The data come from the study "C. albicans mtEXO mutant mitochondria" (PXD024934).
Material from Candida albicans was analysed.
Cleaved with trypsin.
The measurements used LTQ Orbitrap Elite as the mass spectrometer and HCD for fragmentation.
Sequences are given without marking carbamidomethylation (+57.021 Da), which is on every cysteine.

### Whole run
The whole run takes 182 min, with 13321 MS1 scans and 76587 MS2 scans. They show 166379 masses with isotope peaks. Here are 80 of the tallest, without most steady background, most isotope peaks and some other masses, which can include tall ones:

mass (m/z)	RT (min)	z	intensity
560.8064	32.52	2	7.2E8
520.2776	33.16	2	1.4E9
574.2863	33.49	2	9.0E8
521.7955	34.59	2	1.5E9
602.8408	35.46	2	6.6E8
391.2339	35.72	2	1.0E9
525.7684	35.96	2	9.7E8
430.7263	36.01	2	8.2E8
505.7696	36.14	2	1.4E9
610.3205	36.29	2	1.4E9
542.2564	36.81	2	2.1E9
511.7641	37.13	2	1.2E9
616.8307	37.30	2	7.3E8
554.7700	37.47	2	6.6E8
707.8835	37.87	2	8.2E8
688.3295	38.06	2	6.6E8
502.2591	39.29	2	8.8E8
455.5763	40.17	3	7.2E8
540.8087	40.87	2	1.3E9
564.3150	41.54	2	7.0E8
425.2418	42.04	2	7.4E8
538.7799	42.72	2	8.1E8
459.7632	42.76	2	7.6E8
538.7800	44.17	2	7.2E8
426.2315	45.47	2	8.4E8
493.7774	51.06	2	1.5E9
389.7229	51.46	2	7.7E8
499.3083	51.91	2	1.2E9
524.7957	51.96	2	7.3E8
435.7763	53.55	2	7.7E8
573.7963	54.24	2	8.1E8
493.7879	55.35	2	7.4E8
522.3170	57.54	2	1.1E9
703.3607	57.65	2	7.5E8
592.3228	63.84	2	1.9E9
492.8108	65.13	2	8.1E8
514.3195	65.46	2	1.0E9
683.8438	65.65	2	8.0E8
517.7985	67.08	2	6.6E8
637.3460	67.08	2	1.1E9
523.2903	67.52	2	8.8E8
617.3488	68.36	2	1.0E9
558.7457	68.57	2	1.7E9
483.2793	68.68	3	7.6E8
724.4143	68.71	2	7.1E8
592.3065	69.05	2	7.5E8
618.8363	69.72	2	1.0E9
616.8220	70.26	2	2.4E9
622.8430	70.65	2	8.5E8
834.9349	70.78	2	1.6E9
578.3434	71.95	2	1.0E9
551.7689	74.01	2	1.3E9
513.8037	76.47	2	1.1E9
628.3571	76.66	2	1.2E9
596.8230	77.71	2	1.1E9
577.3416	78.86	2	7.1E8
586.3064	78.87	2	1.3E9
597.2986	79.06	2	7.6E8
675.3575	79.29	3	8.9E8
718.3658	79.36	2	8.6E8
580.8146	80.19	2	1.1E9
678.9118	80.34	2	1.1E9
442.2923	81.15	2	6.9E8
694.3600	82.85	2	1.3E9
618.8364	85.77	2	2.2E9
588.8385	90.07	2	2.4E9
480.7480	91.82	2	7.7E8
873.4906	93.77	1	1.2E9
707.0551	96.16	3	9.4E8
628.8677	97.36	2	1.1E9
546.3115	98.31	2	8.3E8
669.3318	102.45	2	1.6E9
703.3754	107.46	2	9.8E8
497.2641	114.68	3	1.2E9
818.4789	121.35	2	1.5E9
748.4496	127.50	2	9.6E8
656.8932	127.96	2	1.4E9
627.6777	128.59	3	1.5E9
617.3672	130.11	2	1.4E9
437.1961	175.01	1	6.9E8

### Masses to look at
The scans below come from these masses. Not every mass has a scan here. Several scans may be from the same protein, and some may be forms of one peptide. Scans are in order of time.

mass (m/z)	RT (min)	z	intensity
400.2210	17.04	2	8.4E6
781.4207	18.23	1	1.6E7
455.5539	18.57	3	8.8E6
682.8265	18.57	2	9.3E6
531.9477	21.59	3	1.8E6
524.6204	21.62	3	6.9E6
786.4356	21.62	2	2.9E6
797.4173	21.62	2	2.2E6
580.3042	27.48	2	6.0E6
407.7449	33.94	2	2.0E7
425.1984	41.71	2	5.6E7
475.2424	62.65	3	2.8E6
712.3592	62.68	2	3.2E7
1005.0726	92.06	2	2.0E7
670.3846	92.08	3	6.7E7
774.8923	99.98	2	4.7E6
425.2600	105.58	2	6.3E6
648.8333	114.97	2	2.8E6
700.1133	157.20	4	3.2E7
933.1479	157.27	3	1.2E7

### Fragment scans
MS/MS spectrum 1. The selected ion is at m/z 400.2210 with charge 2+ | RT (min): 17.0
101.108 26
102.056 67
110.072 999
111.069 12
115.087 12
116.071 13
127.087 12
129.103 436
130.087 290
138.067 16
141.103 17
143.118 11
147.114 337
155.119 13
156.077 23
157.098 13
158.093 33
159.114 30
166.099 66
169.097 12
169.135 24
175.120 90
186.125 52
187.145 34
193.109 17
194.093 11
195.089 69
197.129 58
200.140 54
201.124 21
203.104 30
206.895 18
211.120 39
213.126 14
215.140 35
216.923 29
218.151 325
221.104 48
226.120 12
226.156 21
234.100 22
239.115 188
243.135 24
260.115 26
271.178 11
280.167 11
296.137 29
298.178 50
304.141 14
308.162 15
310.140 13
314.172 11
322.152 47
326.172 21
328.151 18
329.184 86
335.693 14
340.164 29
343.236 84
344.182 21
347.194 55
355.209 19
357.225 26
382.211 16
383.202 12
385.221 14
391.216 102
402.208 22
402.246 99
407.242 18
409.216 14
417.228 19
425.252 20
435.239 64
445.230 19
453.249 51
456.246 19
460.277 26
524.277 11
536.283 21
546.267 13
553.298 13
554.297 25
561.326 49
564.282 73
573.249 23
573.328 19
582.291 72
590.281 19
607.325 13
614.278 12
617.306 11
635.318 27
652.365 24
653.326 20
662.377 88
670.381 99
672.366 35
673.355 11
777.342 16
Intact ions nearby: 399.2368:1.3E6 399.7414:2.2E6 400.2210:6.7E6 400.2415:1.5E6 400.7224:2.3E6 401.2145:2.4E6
Best hit: HTTIEAK - near certain
Ion assignments: 147.114 (y1) | 218.151 (y2) | 347.194 (y3) | 460.277 (y4) | 561.326 (y5) | 662.377 (y6) | 239.115 (b2) | 340.164 (b3) | 453.249 (b4) | 582.291 (b5) | 653.326 (b6) | 129.103 (y1-H2O) | 130.087 (y1-NH3) | 200.140 (y2-H2O) | 201.124 (y2-NH3) | 329.184 (y3-H2O) | 221.104 (b2-H2O) | 322.152 (b3-H2O) | 435.239 (b4-H2O) | 564.282 (b5-H2O) | 635.318 (b6-H2O) | 211.120 (a2) | 425.252 (a4) | 554.297 (a5) | 391.216 (precursor-H2O^2+) | 187.145 (internal TI-CO) | 197.129 (internal TI-H2O) | 203.104 (internal TT) | 215.140 (internal TI) | 243.135 (internal IE) | 314.172 (internal IEA) | 326.172 (internal TIE-H2O) | 344.182 (internal TIE) | 445.230 (internal TTIE) | 101.108 (K immonium) | 102.056 (E immonium) | 110.072 (H immonium)

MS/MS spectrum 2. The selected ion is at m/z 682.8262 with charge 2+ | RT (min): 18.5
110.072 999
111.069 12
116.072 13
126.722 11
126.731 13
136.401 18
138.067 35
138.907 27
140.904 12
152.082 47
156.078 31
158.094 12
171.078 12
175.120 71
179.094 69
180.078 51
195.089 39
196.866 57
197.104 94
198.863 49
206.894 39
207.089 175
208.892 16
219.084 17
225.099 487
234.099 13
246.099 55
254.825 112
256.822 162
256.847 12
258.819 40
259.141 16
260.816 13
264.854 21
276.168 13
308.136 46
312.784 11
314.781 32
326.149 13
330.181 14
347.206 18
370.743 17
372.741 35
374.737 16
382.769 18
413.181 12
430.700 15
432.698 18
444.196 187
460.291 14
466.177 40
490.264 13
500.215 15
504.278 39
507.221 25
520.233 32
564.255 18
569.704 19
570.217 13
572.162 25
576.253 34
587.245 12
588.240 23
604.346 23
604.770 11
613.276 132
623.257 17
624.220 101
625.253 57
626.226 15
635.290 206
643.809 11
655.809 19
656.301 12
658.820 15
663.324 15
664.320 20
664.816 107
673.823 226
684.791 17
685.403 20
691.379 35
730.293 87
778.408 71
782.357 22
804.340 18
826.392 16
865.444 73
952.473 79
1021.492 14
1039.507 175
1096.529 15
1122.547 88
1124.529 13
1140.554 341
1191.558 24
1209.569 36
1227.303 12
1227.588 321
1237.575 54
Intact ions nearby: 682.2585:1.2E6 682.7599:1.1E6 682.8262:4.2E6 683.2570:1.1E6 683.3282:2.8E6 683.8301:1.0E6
Best hit: HSTSSSSSGSLATR - near certain
Ion assignments: 175.120 (y1) | 276.168 (y2) | 347.206 (y3) | 460.291 (y4) | 604.346 (y6) | 691.379 (y7) | 778.408 (y8) | 865.444 (y9) | 952.473 (y10) | 1039.507 (y11) | 1140.554 (y12) | 1227.588 (y13) | 225.099 (b2) | 326.149 (b3) | 413.181 (b4) | 500.215 (b5) | 587.245 (b6) | 158.094 (y1-NH3) | 259.141 (y2-NH3) | 330.181 (y3-NH3) | 1021.492 (y11-H2O) | 1122.547 (y12-H2O) | 1209.569 (y13-H2O) | 207.089 (b2-H2O) | 308.136 (b3-H2O) | 197.104 (a2) | 673.823 (precursor-H2O^2+) | 110.072 (H immonium)

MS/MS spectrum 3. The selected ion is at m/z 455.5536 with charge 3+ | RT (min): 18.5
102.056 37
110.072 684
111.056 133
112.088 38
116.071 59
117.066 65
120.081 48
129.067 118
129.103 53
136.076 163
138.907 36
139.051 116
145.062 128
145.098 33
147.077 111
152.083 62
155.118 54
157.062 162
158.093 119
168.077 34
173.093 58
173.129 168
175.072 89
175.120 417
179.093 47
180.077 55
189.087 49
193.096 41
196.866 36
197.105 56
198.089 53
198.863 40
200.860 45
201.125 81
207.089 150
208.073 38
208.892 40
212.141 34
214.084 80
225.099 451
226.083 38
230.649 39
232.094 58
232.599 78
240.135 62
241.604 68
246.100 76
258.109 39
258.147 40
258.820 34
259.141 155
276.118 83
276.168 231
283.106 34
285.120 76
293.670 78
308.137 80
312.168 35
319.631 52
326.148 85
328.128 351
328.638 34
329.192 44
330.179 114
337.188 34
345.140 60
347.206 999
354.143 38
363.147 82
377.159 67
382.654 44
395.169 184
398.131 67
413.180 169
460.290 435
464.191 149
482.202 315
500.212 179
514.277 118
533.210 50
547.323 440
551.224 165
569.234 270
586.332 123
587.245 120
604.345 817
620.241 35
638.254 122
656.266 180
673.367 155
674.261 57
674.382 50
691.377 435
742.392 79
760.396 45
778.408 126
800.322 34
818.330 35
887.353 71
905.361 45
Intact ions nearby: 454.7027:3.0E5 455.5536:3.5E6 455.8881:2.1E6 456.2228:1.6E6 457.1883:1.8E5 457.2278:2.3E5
The same neutral mass as scan 2, at another charge and at about the same time. The peaks in common include scan 2's b6, y1, y2, y3, y4, y6, y7 and y8.
Best hit: HSTSSSSSGSLATR - near certain
Ion assignments: 175.120 (y1) | 276.168 (y2) | 347.206 (y3) | 460.290 (y4) | 230.649 (y4^2+) | 547.323 (y5) | 604.345 (y6) | 691.377 (y7) | 778.408 (y8) | 225.099 (b2) | 326.148 (b3) | 413.180 (b4) | 500.212 (b5) | 587.245 (b6) | 818.330 (b9) | 905.361 (b10) | 158.093 (y1-NH3) | 259.141 (y2-NH3) | 329.192 (y3-H2O) | 330.179 (y3-NH3) | 586.332 (y6-H2O) | 293.670 (y6-H2O^2+) | 673.367 (y7-H2O) | 337.188 (y7-H2O^2+) | 760.396 (y8-H2O) | 207.089 (b2-H2O) | 308.137 (b3-H2O) | 395.169 (b4-H2O) | 198.089 (b4-H2O^2+) | 482.202 (b5-H2O) | 241.604 (b5-H2O^2+) | 569.234 (b6-H2O) | 285.120 (b6-H2O^2+) | 656.266 (b7-H2O) | 328.638 (b7-H2O^2+) | 800.322 (b9-H2O) | 887.353 (b10-H2O) | 197.105 (a2) | 117.066 (internal SG-CO) | 145.062 (internal SG) | 145.098 (internal AT-CO) | 147.077 (internal SS-CO) | 157.062 (internal SS-H2O) | 173.093 (internal AT) | 173.129 (internal SL-CO) | 175.072 (internal SS) | 189.087 (internal ST) | 201.125 (internal SL) | 214.084 (internal SSG-H2O) | 232.094 (internal SSG) | 240.135 (internal GSL-H2O) | 258.109 (internal STS-H2O) | 258.147 (internal GSL) | 276.118 (internal STS) | 110.072 (H immonium) | 112.088 (R-NH3 immonium)

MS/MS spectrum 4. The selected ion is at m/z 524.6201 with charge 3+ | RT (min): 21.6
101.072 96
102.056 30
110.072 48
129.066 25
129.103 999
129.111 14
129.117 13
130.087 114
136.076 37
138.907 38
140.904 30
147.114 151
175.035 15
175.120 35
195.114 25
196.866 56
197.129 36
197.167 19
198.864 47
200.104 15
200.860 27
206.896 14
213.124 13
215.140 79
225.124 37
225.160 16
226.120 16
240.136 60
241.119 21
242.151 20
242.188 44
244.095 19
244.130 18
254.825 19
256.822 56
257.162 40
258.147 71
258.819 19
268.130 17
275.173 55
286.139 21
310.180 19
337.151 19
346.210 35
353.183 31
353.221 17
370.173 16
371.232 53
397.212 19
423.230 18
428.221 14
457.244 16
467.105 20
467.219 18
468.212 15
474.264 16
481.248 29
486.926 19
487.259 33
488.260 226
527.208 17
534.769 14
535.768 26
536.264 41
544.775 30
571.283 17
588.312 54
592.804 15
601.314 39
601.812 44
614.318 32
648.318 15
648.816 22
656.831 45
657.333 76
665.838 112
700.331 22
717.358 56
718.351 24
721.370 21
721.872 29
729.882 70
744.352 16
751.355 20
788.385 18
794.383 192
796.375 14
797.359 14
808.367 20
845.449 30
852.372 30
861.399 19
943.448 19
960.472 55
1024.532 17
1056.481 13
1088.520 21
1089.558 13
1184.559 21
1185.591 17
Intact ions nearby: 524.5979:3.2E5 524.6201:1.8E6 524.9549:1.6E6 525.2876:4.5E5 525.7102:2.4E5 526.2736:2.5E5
Best hit: LKELQDKENQAQK - near certain
Ion assignments: 147.114 (y1) | 275.173 (y2) | 346.210 (y3) | 474.264 (y4) | 588.312 (y5) | 717.358 (y6) | 845.449 (y7) | 423.230 (y7^2+) | 960.472 (y8) | 544.775 (y9^2+) | 601.314 (y10^2+) | 665.838 (y11^2+) | 729.882 (y12^2+) | 486.926 (y12^3+) | 242.188 (b2) | 371.232 (b3) | 129.103 (y1-H2O) | 130.087 (y1-NH3) | 257.162 (y2-H2O) | 258.147 (y2-NH3) | 457.244 (y4-NH3) | 571.283 (y5-NH3) | 700.331 (y6-NH3) | 943.448 (y8-NH3) | 535.768 (y9-H2O^2+) | 536.264 (y9-NH3^2+) | 592.804 (y10-NH3^2+) | 656.831 (y11-H2O^2+) | 657.333 (y11-NH3^2+) | 721.370 (y12-NH3^2+) | 225.160 (b2-NH3) | 353.221 (b3-H2O) | 101.072 (Q immonium) | 102.056 (E immonium) | 487.259 (y12^3+ M+1) | 601.812 (y10^2+ M+1) | 721.872 (y12-NH3^2+ M+1)

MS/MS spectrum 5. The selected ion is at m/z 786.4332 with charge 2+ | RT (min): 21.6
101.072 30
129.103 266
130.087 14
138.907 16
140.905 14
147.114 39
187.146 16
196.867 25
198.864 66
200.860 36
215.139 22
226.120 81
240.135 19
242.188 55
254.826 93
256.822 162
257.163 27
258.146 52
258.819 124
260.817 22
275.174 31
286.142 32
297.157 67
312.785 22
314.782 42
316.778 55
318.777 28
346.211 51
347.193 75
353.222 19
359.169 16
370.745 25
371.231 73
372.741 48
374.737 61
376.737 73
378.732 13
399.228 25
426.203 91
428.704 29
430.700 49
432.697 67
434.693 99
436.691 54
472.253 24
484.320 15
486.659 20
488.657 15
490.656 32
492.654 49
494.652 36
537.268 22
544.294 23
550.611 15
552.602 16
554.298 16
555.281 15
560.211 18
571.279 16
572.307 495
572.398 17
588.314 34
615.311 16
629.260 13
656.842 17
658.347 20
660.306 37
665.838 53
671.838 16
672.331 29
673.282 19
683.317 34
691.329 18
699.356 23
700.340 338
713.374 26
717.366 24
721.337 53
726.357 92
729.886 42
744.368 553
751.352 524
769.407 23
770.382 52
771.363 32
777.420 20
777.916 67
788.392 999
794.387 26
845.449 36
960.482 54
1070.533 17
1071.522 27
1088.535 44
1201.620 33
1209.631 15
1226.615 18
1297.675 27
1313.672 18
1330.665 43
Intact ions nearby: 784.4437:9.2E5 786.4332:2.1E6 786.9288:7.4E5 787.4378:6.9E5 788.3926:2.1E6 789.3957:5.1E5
Same neutral mass as scan 4, in a different charge state and at about the same time. The peaks in common include that scan's y2, y3, y5, y6, y7, y8, y11^2+ and y12^2+.
Best hit: LKELQDKENQAQK - very likely
Ion assignments: 147.114 (y1) | 275.174 (y2) | 346.211 (y3) | 588.314 (y5) | 717.366 (y6) | 845.449 (y7) | 960.482 (y8) | 1088.535 (y9) | 1201.620 (y10) | 1330.665 (y11) | 665.838 (y11^2+) | 729.886 (y12^2+) | 242.188 (b2) | 371.231 (b3) | 484.320 (b4) | 1297.675 (b11) | 713.374 (b12^2+) | 129.103 (y1-H2O) | 130.087 (y1-NH3) | 257.163 (y2-H2O) | 258.146 (y2-NH3) | 571.279 (y5-NH3) | 699.356 (y6-H2O) | 700.340 (y6-NH3) | 1070.533 (y9-H2O) | 1071.522 (y9-NH3) | 353.222 (b3-H2O) | 1209.631 (b10-NH3) | 777.420 (precursor-H2O^2+) | 777.916 (precursor-NH3^2+) | 101.072 (Q immonium)

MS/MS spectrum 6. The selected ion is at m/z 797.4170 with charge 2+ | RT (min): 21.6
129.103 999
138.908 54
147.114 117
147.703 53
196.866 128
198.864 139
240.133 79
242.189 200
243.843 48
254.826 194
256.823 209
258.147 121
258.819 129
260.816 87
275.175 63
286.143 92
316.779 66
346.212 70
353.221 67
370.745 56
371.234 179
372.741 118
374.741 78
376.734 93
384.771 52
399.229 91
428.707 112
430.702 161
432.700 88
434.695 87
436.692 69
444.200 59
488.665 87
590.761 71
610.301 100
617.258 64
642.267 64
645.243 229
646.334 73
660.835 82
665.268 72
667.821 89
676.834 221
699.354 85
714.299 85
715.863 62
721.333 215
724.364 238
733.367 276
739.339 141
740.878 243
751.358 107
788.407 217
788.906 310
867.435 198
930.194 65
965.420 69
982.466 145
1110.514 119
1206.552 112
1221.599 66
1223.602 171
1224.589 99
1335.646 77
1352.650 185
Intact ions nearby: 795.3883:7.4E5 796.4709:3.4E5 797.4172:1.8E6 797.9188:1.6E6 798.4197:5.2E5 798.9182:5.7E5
Relative to scan 5, the neutral mass is about 21.97 Da heavier. Shared peaks include that scan's b2, b3, y1, y2 and y3. Shifted by that mass, divided by the ion's charge: that scan's b12^2+ to 724.364, y6 to 739.339, y7 to 867.435, y8 to 982.466, y9 to 1110.514.
Best hit: LKELQDKENQAQK, carrying a sodium ion in place of a proton (+21.982 Da) at an undetermined site - very likely
Ion assignments: 147.114 (y1) | 275.175 (y2) | 346.212 (y3) | 739.339 (y6) | 867.435 (y7) | 982.466 (y8) | 1110.514 (y9) | 1223.602 (y10) | 1352.650 (y11) | 676.834 (y11^2+) | 740.878 (y12^2+) | 242.189 (b2) | 371.234 (b3) | 724.364 (b12^2+) | 129.103 (y1-H2O) | 258.147 (y2-NH3) | 721.333 (y6-H2O) | 1335.646 (y11-NH3) | 667.821 (y11-H2O^2+) | 353.221 (b3-H2O) | 715.863 (b12-NH3^2+) | 788.407 (precursor-H2O^2+) | 788.906 (precursor-NH3^2+)

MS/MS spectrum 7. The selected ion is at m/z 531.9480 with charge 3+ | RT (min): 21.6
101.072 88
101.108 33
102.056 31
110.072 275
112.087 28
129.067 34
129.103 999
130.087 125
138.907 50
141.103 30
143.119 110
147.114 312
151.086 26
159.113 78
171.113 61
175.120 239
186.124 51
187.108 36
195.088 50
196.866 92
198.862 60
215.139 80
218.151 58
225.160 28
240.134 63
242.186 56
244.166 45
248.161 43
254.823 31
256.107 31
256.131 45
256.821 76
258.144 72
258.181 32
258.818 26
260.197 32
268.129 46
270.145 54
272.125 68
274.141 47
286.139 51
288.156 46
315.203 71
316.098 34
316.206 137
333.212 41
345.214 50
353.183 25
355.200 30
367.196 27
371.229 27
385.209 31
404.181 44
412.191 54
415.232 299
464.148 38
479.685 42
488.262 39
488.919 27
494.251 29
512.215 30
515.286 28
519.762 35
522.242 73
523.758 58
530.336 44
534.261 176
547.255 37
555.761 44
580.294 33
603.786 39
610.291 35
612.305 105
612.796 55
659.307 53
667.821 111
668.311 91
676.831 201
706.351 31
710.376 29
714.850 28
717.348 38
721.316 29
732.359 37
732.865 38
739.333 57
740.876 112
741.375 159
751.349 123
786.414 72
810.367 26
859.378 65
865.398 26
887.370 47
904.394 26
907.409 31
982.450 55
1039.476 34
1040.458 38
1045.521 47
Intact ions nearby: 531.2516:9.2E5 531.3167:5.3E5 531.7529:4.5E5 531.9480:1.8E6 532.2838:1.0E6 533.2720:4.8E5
Same neutral mass as scan 6, in a different charge state and at about the same time. The peaks in common include that scan's b2, b3, y1, y6, y8, y11^2+ and y12^2+.
Best hit: LKELQDKENQAQK with a sodium ion in place of a proton (+21.982 Da); the site is not settled - very likely
Ion assignments: 147.114 (y1) | 739.333 (y6) | 982.450 (y8) | 555.761 (y9^2+) | 612.305 (y10^2+) | 676.831 (y11^2+) | 740.876 (y12^2+) | 494.251 (y12^3+) | 242.186 (b2) | 371.229 (b3) | 129.103 (y1-H2O) | 130.087 (y1-NH3) | 258.144 (y2-NH3) | 721.316 (y6-H2O) | 547.255 (y9-NH3^2+) | 603.786 (y10-NH3^2+) | 667.821 (y11-H2O^2+) | 668.311 (y11-NH3^2+) | 732.359 (y12-NH3^2+) | 225.160 (b2-NH3) | 710.376 (b6-NH3) | 355.200 (b6-H2O^2+) | 101.072 (Q immonium) | 101.108 (K immonium) | 102.056 (E immonium) | 732.865 (y12-NH3^2+ M+1) | 741.375 (y12^2+ M+1)

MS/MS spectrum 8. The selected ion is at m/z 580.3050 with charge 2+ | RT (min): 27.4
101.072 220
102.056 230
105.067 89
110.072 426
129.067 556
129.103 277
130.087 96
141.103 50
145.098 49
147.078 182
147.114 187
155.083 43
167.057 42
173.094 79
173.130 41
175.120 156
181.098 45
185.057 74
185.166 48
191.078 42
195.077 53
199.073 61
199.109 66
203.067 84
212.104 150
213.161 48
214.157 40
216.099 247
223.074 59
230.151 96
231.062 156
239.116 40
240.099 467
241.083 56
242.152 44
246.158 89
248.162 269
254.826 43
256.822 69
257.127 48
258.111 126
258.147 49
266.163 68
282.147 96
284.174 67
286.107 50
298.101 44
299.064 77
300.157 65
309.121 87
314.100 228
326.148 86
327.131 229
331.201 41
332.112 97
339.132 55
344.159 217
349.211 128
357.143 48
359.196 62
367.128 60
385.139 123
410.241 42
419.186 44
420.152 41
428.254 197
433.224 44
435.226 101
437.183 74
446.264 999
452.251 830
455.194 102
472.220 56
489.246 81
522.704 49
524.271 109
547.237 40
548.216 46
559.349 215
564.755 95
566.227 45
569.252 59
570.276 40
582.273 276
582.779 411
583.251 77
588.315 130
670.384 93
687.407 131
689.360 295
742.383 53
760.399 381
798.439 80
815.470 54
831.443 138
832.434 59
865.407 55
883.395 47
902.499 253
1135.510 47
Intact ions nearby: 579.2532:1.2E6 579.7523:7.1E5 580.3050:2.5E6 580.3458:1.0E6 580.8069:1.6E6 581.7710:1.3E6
Best hit: EQSQQLPTTK - near certain
Ion assignments: 147.114 (y1) | 248.162 (y2) | 349.211 (y3) | 446.264 (y4) | 559.349 (y5) | 687.407 (y6) | 815.470 (y7) | 902.499 (y8) | 258.111 (b2) | 129.103 (y1-H2O) | 130.087 (y1-NH3) | 230.151 (y2-H2O) | 331.201 (y3-H2O) | 428.254 (y4-H2O) | 670.384 (y6-NH3) | 798.439 (y7-NH3) | 240.099 (b2-H2O) | 241.083 (b2-NH3) | 327.131 (b3-H2O) | 455.194 (b4-H2O) | 583.251 (b5-H2O) | 102.056 (a1) | 282.147 (internal PTT-H2O) | 300.157 (internal PTT) | 326.148 (internal QSQ-H2O) | 344.159 (internal QSQ) | 472.220 (internal QSQQ) | 101.072 (Q immonium)

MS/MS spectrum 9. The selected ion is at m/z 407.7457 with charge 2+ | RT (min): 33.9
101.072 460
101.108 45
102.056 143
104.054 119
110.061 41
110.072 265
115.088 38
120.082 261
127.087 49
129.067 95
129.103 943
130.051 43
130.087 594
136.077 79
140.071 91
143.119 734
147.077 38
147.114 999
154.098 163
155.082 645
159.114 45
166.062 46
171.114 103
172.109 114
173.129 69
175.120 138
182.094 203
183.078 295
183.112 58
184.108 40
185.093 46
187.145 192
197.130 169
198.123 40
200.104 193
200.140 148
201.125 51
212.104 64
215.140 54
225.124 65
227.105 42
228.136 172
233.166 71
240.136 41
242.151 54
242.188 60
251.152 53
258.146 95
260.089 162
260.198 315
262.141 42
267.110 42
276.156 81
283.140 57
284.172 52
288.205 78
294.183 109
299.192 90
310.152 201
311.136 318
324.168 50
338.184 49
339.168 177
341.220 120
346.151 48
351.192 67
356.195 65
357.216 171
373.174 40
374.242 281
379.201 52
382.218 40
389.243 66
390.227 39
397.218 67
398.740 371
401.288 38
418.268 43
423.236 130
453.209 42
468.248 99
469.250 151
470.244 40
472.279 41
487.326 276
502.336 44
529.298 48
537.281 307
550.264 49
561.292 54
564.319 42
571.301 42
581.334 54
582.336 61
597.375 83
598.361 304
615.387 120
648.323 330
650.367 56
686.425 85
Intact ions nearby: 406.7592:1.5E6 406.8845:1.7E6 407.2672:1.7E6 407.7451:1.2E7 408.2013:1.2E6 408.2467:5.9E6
Best hit: QAQLNLK - likely; or QAQINLK - long shot
Ion assignments for the first candidate: 147.114 (y1) | 260.198 (y2) | 374.242 (y3) | 487.326 (y4) | 615.387 (y5) | 686.425 (y6) | 200.104 (b2) | 129.103 (y1-H2O) | 130.087 (y1-NH3) | 242.188 (y2-H2O) | 357.216 (y3-NH3) | 598.361 (y5-NH3) | 182.094 (b2-H2O) | 183.078 (b2-NH3) | 310.152 (b3-H2O) | 311.136 (b3-NH3) | 423.236 (b4-H2O) | 537.281 (b5-H2O) | 650.367 (b6-H2O) | 101.072 (a1) | 172.109 (a2) | 398.740 (precursor-H2O^2+) | 200.140 (internal LN-CO) | 228.136 (internal LN) | 242.151 (internal QL) | 341.220 (internal LNL) | 356.195 (internal QLN) | 101.108 (K immonium)

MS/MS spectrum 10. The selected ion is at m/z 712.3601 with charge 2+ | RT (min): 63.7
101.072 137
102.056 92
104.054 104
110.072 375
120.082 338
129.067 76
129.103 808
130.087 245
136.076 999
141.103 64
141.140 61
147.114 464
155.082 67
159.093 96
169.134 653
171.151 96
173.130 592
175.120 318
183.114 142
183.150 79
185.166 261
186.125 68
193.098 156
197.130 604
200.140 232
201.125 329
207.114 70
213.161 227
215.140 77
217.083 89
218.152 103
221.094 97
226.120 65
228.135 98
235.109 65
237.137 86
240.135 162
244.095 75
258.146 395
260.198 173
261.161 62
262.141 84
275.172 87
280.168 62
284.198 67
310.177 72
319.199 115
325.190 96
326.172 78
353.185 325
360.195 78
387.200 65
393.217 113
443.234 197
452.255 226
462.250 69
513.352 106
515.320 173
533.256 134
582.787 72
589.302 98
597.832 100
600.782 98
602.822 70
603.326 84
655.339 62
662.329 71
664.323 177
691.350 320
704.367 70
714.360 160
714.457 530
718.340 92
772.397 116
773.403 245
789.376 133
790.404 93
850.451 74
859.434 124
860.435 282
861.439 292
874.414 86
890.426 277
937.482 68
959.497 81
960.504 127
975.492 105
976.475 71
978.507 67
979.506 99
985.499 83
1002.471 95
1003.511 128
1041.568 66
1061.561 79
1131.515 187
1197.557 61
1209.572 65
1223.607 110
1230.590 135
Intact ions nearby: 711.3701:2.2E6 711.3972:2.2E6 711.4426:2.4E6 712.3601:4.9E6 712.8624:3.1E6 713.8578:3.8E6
Best hit: SLGYLTAEANEQK - near certain
Ion assignments: 147.114 (y1) | 275.172 (y2) | 589.302 (y5) | 718.340 (y6) | 789.376 (y7) | 890.426 (y8) | 1003.511 (y9) | 1223.607 (y11) | 201.125 (b2) | 258.146 (b3) | 129.103 (y1-H2O) | 130.087 (y1-NH3) | 985.499 (y9-H2O) | 183.114 (b2-H2O) | 240.135 (b3-H2O) | 173.130 (a2) | 101.072 (Q immonium) | 102.056 (E immonium) | 136.076 (Y immonium)

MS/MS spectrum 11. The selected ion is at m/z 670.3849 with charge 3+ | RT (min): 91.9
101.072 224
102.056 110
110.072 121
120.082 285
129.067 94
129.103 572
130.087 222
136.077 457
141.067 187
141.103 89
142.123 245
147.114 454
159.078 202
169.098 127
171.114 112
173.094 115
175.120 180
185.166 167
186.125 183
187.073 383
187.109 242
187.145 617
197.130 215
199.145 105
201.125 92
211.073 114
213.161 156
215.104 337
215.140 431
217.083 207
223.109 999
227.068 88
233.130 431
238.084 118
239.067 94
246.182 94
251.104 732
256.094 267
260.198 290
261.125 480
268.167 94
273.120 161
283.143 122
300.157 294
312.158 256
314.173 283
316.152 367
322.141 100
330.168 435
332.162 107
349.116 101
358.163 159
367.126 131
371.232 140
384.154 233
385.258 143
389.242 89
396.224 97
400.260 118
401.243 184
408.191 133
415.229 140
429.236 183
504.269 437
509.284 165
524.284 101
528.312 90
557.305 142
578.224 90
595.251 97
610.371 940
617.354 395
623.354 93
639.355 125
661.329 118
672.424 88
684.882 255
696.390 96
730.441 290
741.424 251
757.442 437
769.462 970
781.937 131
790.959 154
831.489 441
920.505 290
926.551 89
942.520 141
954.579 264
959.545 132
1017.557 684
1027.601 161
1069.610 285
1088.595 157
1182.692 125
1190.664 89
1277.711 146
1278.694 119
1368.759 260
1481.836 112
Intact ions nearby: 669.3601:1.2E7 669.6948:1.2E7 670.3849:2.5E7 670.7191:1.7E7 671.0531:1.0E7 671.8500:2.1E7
Best hit: ITDVVLGEIDGKPGLQQVK - near certain
Ion assignments: 147.114 (y1) | 246.182 (y2) | 769.462 (y7) | 954.579 (y9) | 1069.610 (y10) | 1182.692 (y11) | 1368.759 (y13) | 684.882 (y13^2+) | 1481.836 (y14) | 741.424 (y14^2+) | 790.959 (y15^2+) | 215.140 (b2) | 330.168 (b3) | 429.236 (b4) | 129.103 (y1-H2O) | 130.087 (y1-NH3) | 831.489 (y16-H2O^2+) | 197.130 (b2-H2O) | 312.158 (b3-H2O) | 187.145 (a2) | 401.243 (a4) | 268.167 (internal PGL) | 300.157 (internal LGE) | 314.173 (internal DVV) | 316.152 (internal TDV) | 358.163 (internal EID) | 396.224 (internal PGLQ) | 524.284 (internal PGLQQ) | 623.354 (internal PGLQQV) | 101.072 (Q immonium) | 102.056 (E immonium)

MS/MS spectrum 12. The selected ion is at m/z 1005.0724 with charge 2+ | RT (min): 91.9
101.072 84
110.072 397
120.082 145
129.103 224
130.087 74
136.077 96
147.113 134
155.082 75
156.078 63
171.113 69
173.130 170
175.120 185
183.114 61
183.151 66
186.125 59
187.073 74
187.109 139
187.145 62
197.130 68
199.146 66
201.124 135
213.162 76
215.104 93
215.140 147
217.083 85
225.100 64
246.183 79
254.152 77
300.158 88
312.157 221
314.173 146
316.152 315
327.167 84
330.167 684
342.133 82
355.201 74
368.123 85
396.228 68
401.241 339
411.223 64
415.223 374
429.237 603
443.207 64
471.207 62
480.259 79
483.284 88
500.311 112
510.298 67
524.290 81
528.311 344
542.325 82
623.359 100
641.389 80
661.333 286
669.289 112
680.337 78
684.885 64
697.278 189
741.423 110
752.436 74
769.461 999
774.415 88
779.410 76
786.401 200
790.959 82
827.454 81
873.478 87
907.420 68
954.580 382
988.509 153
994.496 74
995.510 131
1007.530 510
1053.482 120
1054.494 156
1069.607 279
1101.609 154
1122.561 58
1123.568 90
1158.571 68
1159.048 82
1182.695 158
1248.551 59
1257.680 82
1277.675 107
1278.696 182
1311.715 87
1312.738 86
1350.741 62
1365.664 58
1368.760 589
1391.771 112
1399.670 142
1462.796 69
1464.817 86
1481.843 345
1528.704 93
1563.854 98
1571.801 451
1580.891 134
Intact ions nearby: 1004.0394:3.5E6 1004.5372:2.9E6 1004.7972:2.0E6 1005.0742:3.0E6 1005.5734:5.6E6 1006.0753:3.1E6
The same neutral mass as scan 11, in a different charge state and at about the same time. Recurring here: that scan's y9, y10, y11, y13, y13^2+, y14, y14^2+ and y15^2+.
Best hit: ITDVVLGEIDGKPGLQQVK - near certain
Ion assignments: 147.113 (y1) | 246.183 (y2) | 769.461 (y7) | 954.580 (y9) | 1069.607 (y10) | 1182.695 (y11) | 1368.760 (y13) | 684.885 (y13^2+) | 1481.843 (y14) | 741.423 (y14^2+) | 790.959 (y15^2+) | 215.140 (b2) | 330.167 (b3) | 429.237 (b4) | 528.311 (b5) | 641.389 (b6) | 827.454 (b8) | 129.103 (y1-H2O) | 130.087 (y1-NH3) | 752.436 (y7-NH3) | 1350.741 (y13-H2O) | 1464.817 (y14-NH3) | 197.130 (b2-H2O) | 312.157 (b3-H2O) | 411.223 (b4-H2O) | 510.298 (b5-H2O) | 873.478 (b17-H2O^2+) | 187.145 (a2) | 401.241 (a4) | 500.311 (a5) | 155.082 (internal PG) | 171.113 (internal LG) | 186.125 (internal GK) | 187.073 (internal GE) | 187.109 (internal DV-CO) | 199.146 (internal VV) | 213.162 (internal VL) | 215.104 (internal DV) | 217.083 (internal TD) | 300.158 (internal LGE) | 314.173 (internal DVV) | 316.152 (internal TDV) | 396.228 (internal PGLQ) | 415.223 (internal TDVV) | 524.290 (internal PGLQQ) | 623.359 (internal PGLQQV) | 101.072 (Q immonium)

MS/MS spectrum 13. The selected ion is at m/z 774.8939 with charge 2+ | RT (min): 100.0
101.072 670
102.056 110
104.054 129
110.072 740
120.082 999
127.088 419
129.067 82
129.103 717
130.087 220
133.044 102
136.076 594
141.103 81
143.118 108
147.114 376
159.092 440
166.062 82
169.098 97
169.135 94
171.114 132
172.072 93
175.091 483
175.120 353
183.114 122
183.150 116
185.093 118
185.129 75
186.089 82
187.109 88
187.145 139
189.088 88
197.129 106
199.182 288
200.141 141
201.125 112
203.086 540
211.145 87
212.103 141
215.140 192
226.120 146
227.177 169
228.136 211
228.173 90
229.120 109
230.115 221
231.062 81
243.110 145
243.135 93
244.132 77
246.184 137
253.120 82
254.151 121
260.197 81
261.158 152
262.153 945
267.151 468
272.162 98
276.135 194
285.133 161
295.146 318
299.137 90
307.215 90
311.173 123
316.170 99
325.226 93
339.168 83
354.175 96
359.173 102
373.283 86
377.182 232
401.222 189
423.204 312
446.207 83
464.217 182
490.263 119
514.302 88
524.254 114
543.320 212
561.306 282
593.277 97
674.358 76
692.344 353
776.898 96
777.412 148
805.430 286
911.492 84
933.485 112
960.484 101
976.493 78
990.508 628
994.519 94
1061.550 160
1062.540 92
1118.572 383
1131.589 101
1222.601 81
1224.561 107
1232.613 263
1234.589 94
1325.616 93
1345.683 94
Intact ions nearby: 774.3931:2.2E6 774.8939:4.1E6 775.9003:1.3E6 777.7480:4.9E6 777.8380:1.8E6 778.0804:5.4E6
Best hit: AMLNGAGQLMALDSR selected as M+1 - near certain
Ion assignments: 175.120 (y1) | 262.153 (y2) | 377.182 (y3) | 490.263 (y4) | 561.306 (y5) | 692.344 (y6) | 805.430 (y7) | 933.485 (y8) | 990.508 (y9) | 1061.550 (y10) | 1118.572 (y11) | 1232.613 (y12) | 1345.683 (y13) | 203.086 (b2) | 316.170 (b3) | 359.173 (y3-H2O) | 175.091 (a2) | 186.089 (internal GAG) | 243.110 (internal NGA) | 101.072 (Q immonium) | 104.054 (M immonium)

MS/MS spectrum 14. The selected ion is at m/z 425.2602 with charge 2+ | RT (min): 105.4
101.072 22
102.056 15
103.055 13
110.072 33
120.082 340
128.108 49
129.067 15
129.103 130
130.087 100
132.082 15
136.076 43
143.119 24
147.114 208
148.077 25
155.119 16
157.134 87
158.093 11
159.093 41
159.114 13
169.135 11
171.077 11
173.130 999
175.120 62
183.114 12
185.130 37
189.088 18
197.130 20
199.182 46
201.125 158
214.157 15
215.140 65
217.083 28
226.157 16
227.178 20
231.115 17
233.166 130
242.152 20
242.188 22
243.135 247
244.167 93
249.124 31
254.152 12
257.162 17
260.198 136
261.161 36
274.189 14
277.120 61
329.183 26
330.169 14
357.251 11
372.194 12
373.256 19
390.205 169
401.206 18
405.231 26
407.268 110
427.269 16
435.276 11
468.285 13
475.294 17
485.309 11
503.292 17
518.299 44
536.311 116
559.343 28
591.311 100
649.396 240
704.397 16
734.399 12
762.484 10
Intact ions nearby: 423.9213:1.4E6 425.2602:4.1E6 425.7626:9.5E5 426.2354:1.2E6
Best hit: SLIEFLK - near certain
Ion assignments: 147.114 (y1) | 260.198 (y2) | 407.268 (y3) | 536.311 (y4) | 649.396 (y5) | 762.484 (y6) | 201.125 (b2) | 129.103 (y1-H2O) | 130.087 (y1-NH3) | 242.188 (y2-H2O) | 518.299 (y4-H2O) | 183.114 (b2-H2O) | 173.130 (a2) | 199.182 (internal LI-CO) | 215.140 (internal IE-CO) | 227.178 (internal LI) | 233.166 (internal FL-CO) | 243.135 (internal IE) | 249.124 (internal EF-CO) | 261.161 (internal FL) | 277.120 (internal EF) | 372.194 (internal IEF-H2O) | 390.205 (internal IEF) | 503.292 (internal LIEF) | 102.056 (E immonium) | 120.082 (F immonium)

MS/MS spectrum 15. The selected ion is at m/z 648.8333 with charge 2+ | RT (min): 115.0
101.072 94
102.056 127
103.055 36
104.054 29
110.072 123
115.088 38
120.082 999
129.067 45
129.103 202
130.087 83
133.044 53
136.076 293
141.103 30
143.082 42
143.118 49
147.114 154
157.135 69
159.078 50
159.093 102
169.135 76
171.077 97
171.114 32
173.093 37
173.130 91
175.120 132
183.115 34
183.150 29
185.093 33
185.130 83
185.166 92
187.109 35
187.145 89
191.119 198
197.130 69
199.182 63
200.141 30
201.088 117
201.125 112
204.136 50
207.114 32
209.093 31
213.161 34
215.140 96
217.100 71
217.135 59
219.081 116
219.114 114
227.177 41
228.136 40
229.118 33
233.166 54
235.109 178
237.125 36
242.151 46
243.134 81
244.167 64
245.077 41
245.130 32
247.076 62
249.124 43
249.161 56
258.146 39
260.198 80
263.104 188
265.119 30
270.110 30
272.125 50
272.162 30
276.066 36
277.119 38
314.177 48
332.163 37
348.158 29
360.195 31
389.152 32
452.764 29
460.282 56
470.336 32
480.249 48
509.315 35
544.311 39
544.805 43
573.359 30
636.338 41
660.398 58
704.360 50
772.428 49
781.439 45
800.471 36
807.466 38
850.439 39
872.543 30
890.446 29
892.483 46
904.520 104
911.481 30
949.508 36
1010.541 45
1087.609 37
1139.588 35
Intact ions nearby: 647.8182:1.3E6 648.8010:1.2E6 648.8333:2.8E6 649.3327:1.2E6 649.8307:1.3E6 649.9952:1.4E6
Best hit: FDEPFSIAELK selected as M+1 - very likely
Ion assignments: 147.114 (y1) | 260.198 (y2) | 460.282 (y4) | 573.359 (y5) | 660.398 (y6) | 807.466 (y7) | 904.520 (y8) | 452.764 (y8^2+) | 263.104 (b2) | 129.103 (y1-H2O) | 130.087 (y1-NH3) | 235.109 (a2) | 272.162 (internal SIA) | 332.163 (internal PFS) | 102.056 (E immonium) | 120.082 (F immonium)
Likely also present: AFEVDVGVFEGK (2+), giving 204.136 (y2) | 219.114 (b2) | 348.158 (b3) | 480.249 (y4) | 636.338 (y6) | 850.439 (y8) | 949.508 (y9)

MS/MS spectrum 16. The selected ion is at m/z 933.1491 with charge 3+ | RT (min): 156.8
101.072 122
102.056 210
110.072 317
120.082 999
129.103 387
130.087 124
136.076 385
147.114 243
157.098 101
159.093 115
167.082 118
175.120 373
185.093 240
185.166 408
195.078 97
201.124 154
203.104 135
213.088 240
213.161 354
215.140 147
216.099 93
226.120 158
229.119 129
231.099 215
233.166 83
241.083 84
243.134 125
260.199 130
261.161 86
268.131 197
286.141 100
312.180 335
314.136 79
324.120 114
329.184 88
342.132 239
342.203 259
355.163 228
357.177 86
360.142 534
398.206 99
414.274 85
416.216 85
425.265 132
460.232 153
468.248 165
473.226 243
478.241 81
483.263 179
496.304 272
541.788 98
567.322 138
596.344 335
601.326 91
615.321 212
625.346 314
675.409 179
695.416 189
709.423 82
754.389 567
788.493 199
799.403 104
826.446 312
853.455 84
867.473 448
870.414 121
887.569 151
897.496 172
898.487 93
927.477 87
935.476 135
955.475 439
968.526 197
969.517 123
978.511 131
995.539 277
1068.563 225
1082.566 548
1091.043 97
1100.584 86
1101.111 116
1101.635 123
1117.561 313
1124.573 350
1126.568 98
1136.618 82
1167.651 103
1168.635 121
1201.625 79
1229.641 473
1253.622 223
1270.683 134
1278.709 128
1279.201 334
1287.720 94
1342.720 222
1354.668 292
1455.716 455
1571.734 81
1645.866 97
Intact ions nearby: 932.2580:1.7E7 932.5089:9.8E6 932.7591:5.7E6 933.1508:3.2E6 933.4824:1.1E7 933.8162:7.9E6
Best hit: VLELYHAAANFITTEEQLEEAIHR - near certain
Ion assignments: 175.120 (y1) | 312.180 (y2) | 425.265 (y3) | 496.304 (y4) | 625.346 (y5) | 754.389 (y6) | 867.473 (y7) | 995.539 (y8) | 1124.573 (y9) | 1253.622 (y10) | 1354.668 (y11) | 1455.716 (y12) | 213.161 (b2) | 342.203 (b3) | 826.446 (b7) | 897.496 (b8) | 968.526 (b9) | 1082.566 (b10) | 541.788 (b10^2+) | 1229.641 (b11) | 615.321 (b11^2+) | 1342.720 (b12) | 978.511 (y8-NH3) | 185.166 (a2) | 927.477 (precursor-NH3^3+) | 185.093 (internal TT-H2O) | 203.104 (internal TT) | 213.088 (internal TE-H2O) | 215.140 (internal IT) | 231.099 (internal TE) | 233.166 (internal FI-CO) | 243.134 (internal LE) | 261.161 (internal FI) | 342.132 (internal TEE-H2O) | 360.142 (internal TEE) | 101.072 (Q immonium) | 102.056 (E immonium) | 110.072 (H immonium) | 120.082 (F immonium) | 136.076 (Y immonium)

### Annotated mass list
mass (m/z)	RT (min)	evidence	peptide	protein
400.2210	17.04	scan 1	HTTIEAK	Mitochondrial 37S ribosomal protein PET123 (Q59NG6)
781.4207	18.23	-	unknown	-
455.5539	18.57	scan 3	HSTSSSSSGSLATR	VRG4
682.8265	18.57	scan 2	HSTSSSSSGSLATR	VRG4
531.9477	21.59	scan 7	LKELQDKENQAQK with a sodium ion in place of a proton (+21.982 Da) (unlocalised)	Mitochondrial 37S ribosomal protein PET123 (Q59NG6)
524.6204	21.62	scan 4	LKELQDKENQAQK	Mitochondrial 37S ribosomal protein PET123 (Q59NG6)
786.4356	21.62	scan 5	LKELQDKENQAQK	Mitochondrial 37S ribosomal protein PET123 (Q59NG6)
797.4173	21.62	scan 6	LKELQDKENQAQK + a sodium ion in place of a proton (+21.982 Da) (site open)	Mitochondrial 37S ribosomal protein PET123 (Q59NG6)
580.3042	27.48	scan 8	EQSQQLPTTK	VRG4
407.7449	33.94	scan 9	QAQLNLK (I or L uncertain)	Mitochondrial 37S ribosomal protein PET123 (Q59NG6)
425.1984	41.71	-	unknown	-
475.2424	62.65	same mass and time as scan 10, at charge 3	SLGYLTAEANEQK	Mitochondrial 37S ribosomal protein PET123 (Q59NG6)
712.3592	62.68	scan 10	SLGYLTAEANEQK	Mitochondrial 37S ribosomal protein PET123 (Q59NG6)
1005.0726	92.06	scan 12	ITDVVLGEIDGKPGLQQVK	Mitochondrial 37S ribosomal protein PET123 (Q59NG6)
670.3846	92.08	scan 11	ITDVVLGEIDGKPGLQQVK	Mitochondrial 37S ribosomal protein PET123 (Q59NG6)
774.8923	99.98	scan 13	AMLNGAGQLMALDSR selected as M+1	PLB4.5
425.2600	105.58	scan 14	SLIEFLK	PLB4.5
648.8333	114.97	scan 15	FDEPFSIAELK selected as M+1	GUT2
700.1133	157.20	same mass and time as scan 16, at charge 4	VLELYHAAANFITTEEQLEEAIHR	Mitochondrial 37S ribosomal protein PET123 (Q59NG6)
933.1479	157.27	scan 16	VLELYHAAANFITTEEQLEEAIHR	Mitochondrial 37S ribosomal protein PET123 (Q59NG6)

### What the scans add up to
- Scans 1, 4, 5, 6, 7, 9, 10, 11, 12 and 16: 6 peptides of Mitochondrial 37S ribosomal protein PET123 (CAALFM_C600550WA, Q59NG6). These scans cover residues 189-225, 238-244, 249-280 and 293-299 of its 301 residues.
- Scans 2, 3 and 8: 2 peptides of GDP-mannose transporter (VRG4, Q5A477). These scans cover residues 38-51 and 362-371 of its 371 residues.
- Scans 13 and 14: 2 peptides of Lysophospholipase (PLB4.5, A0A1D8PGF0). These scans cover residues 76-82 and 116-130 of its 702 residues.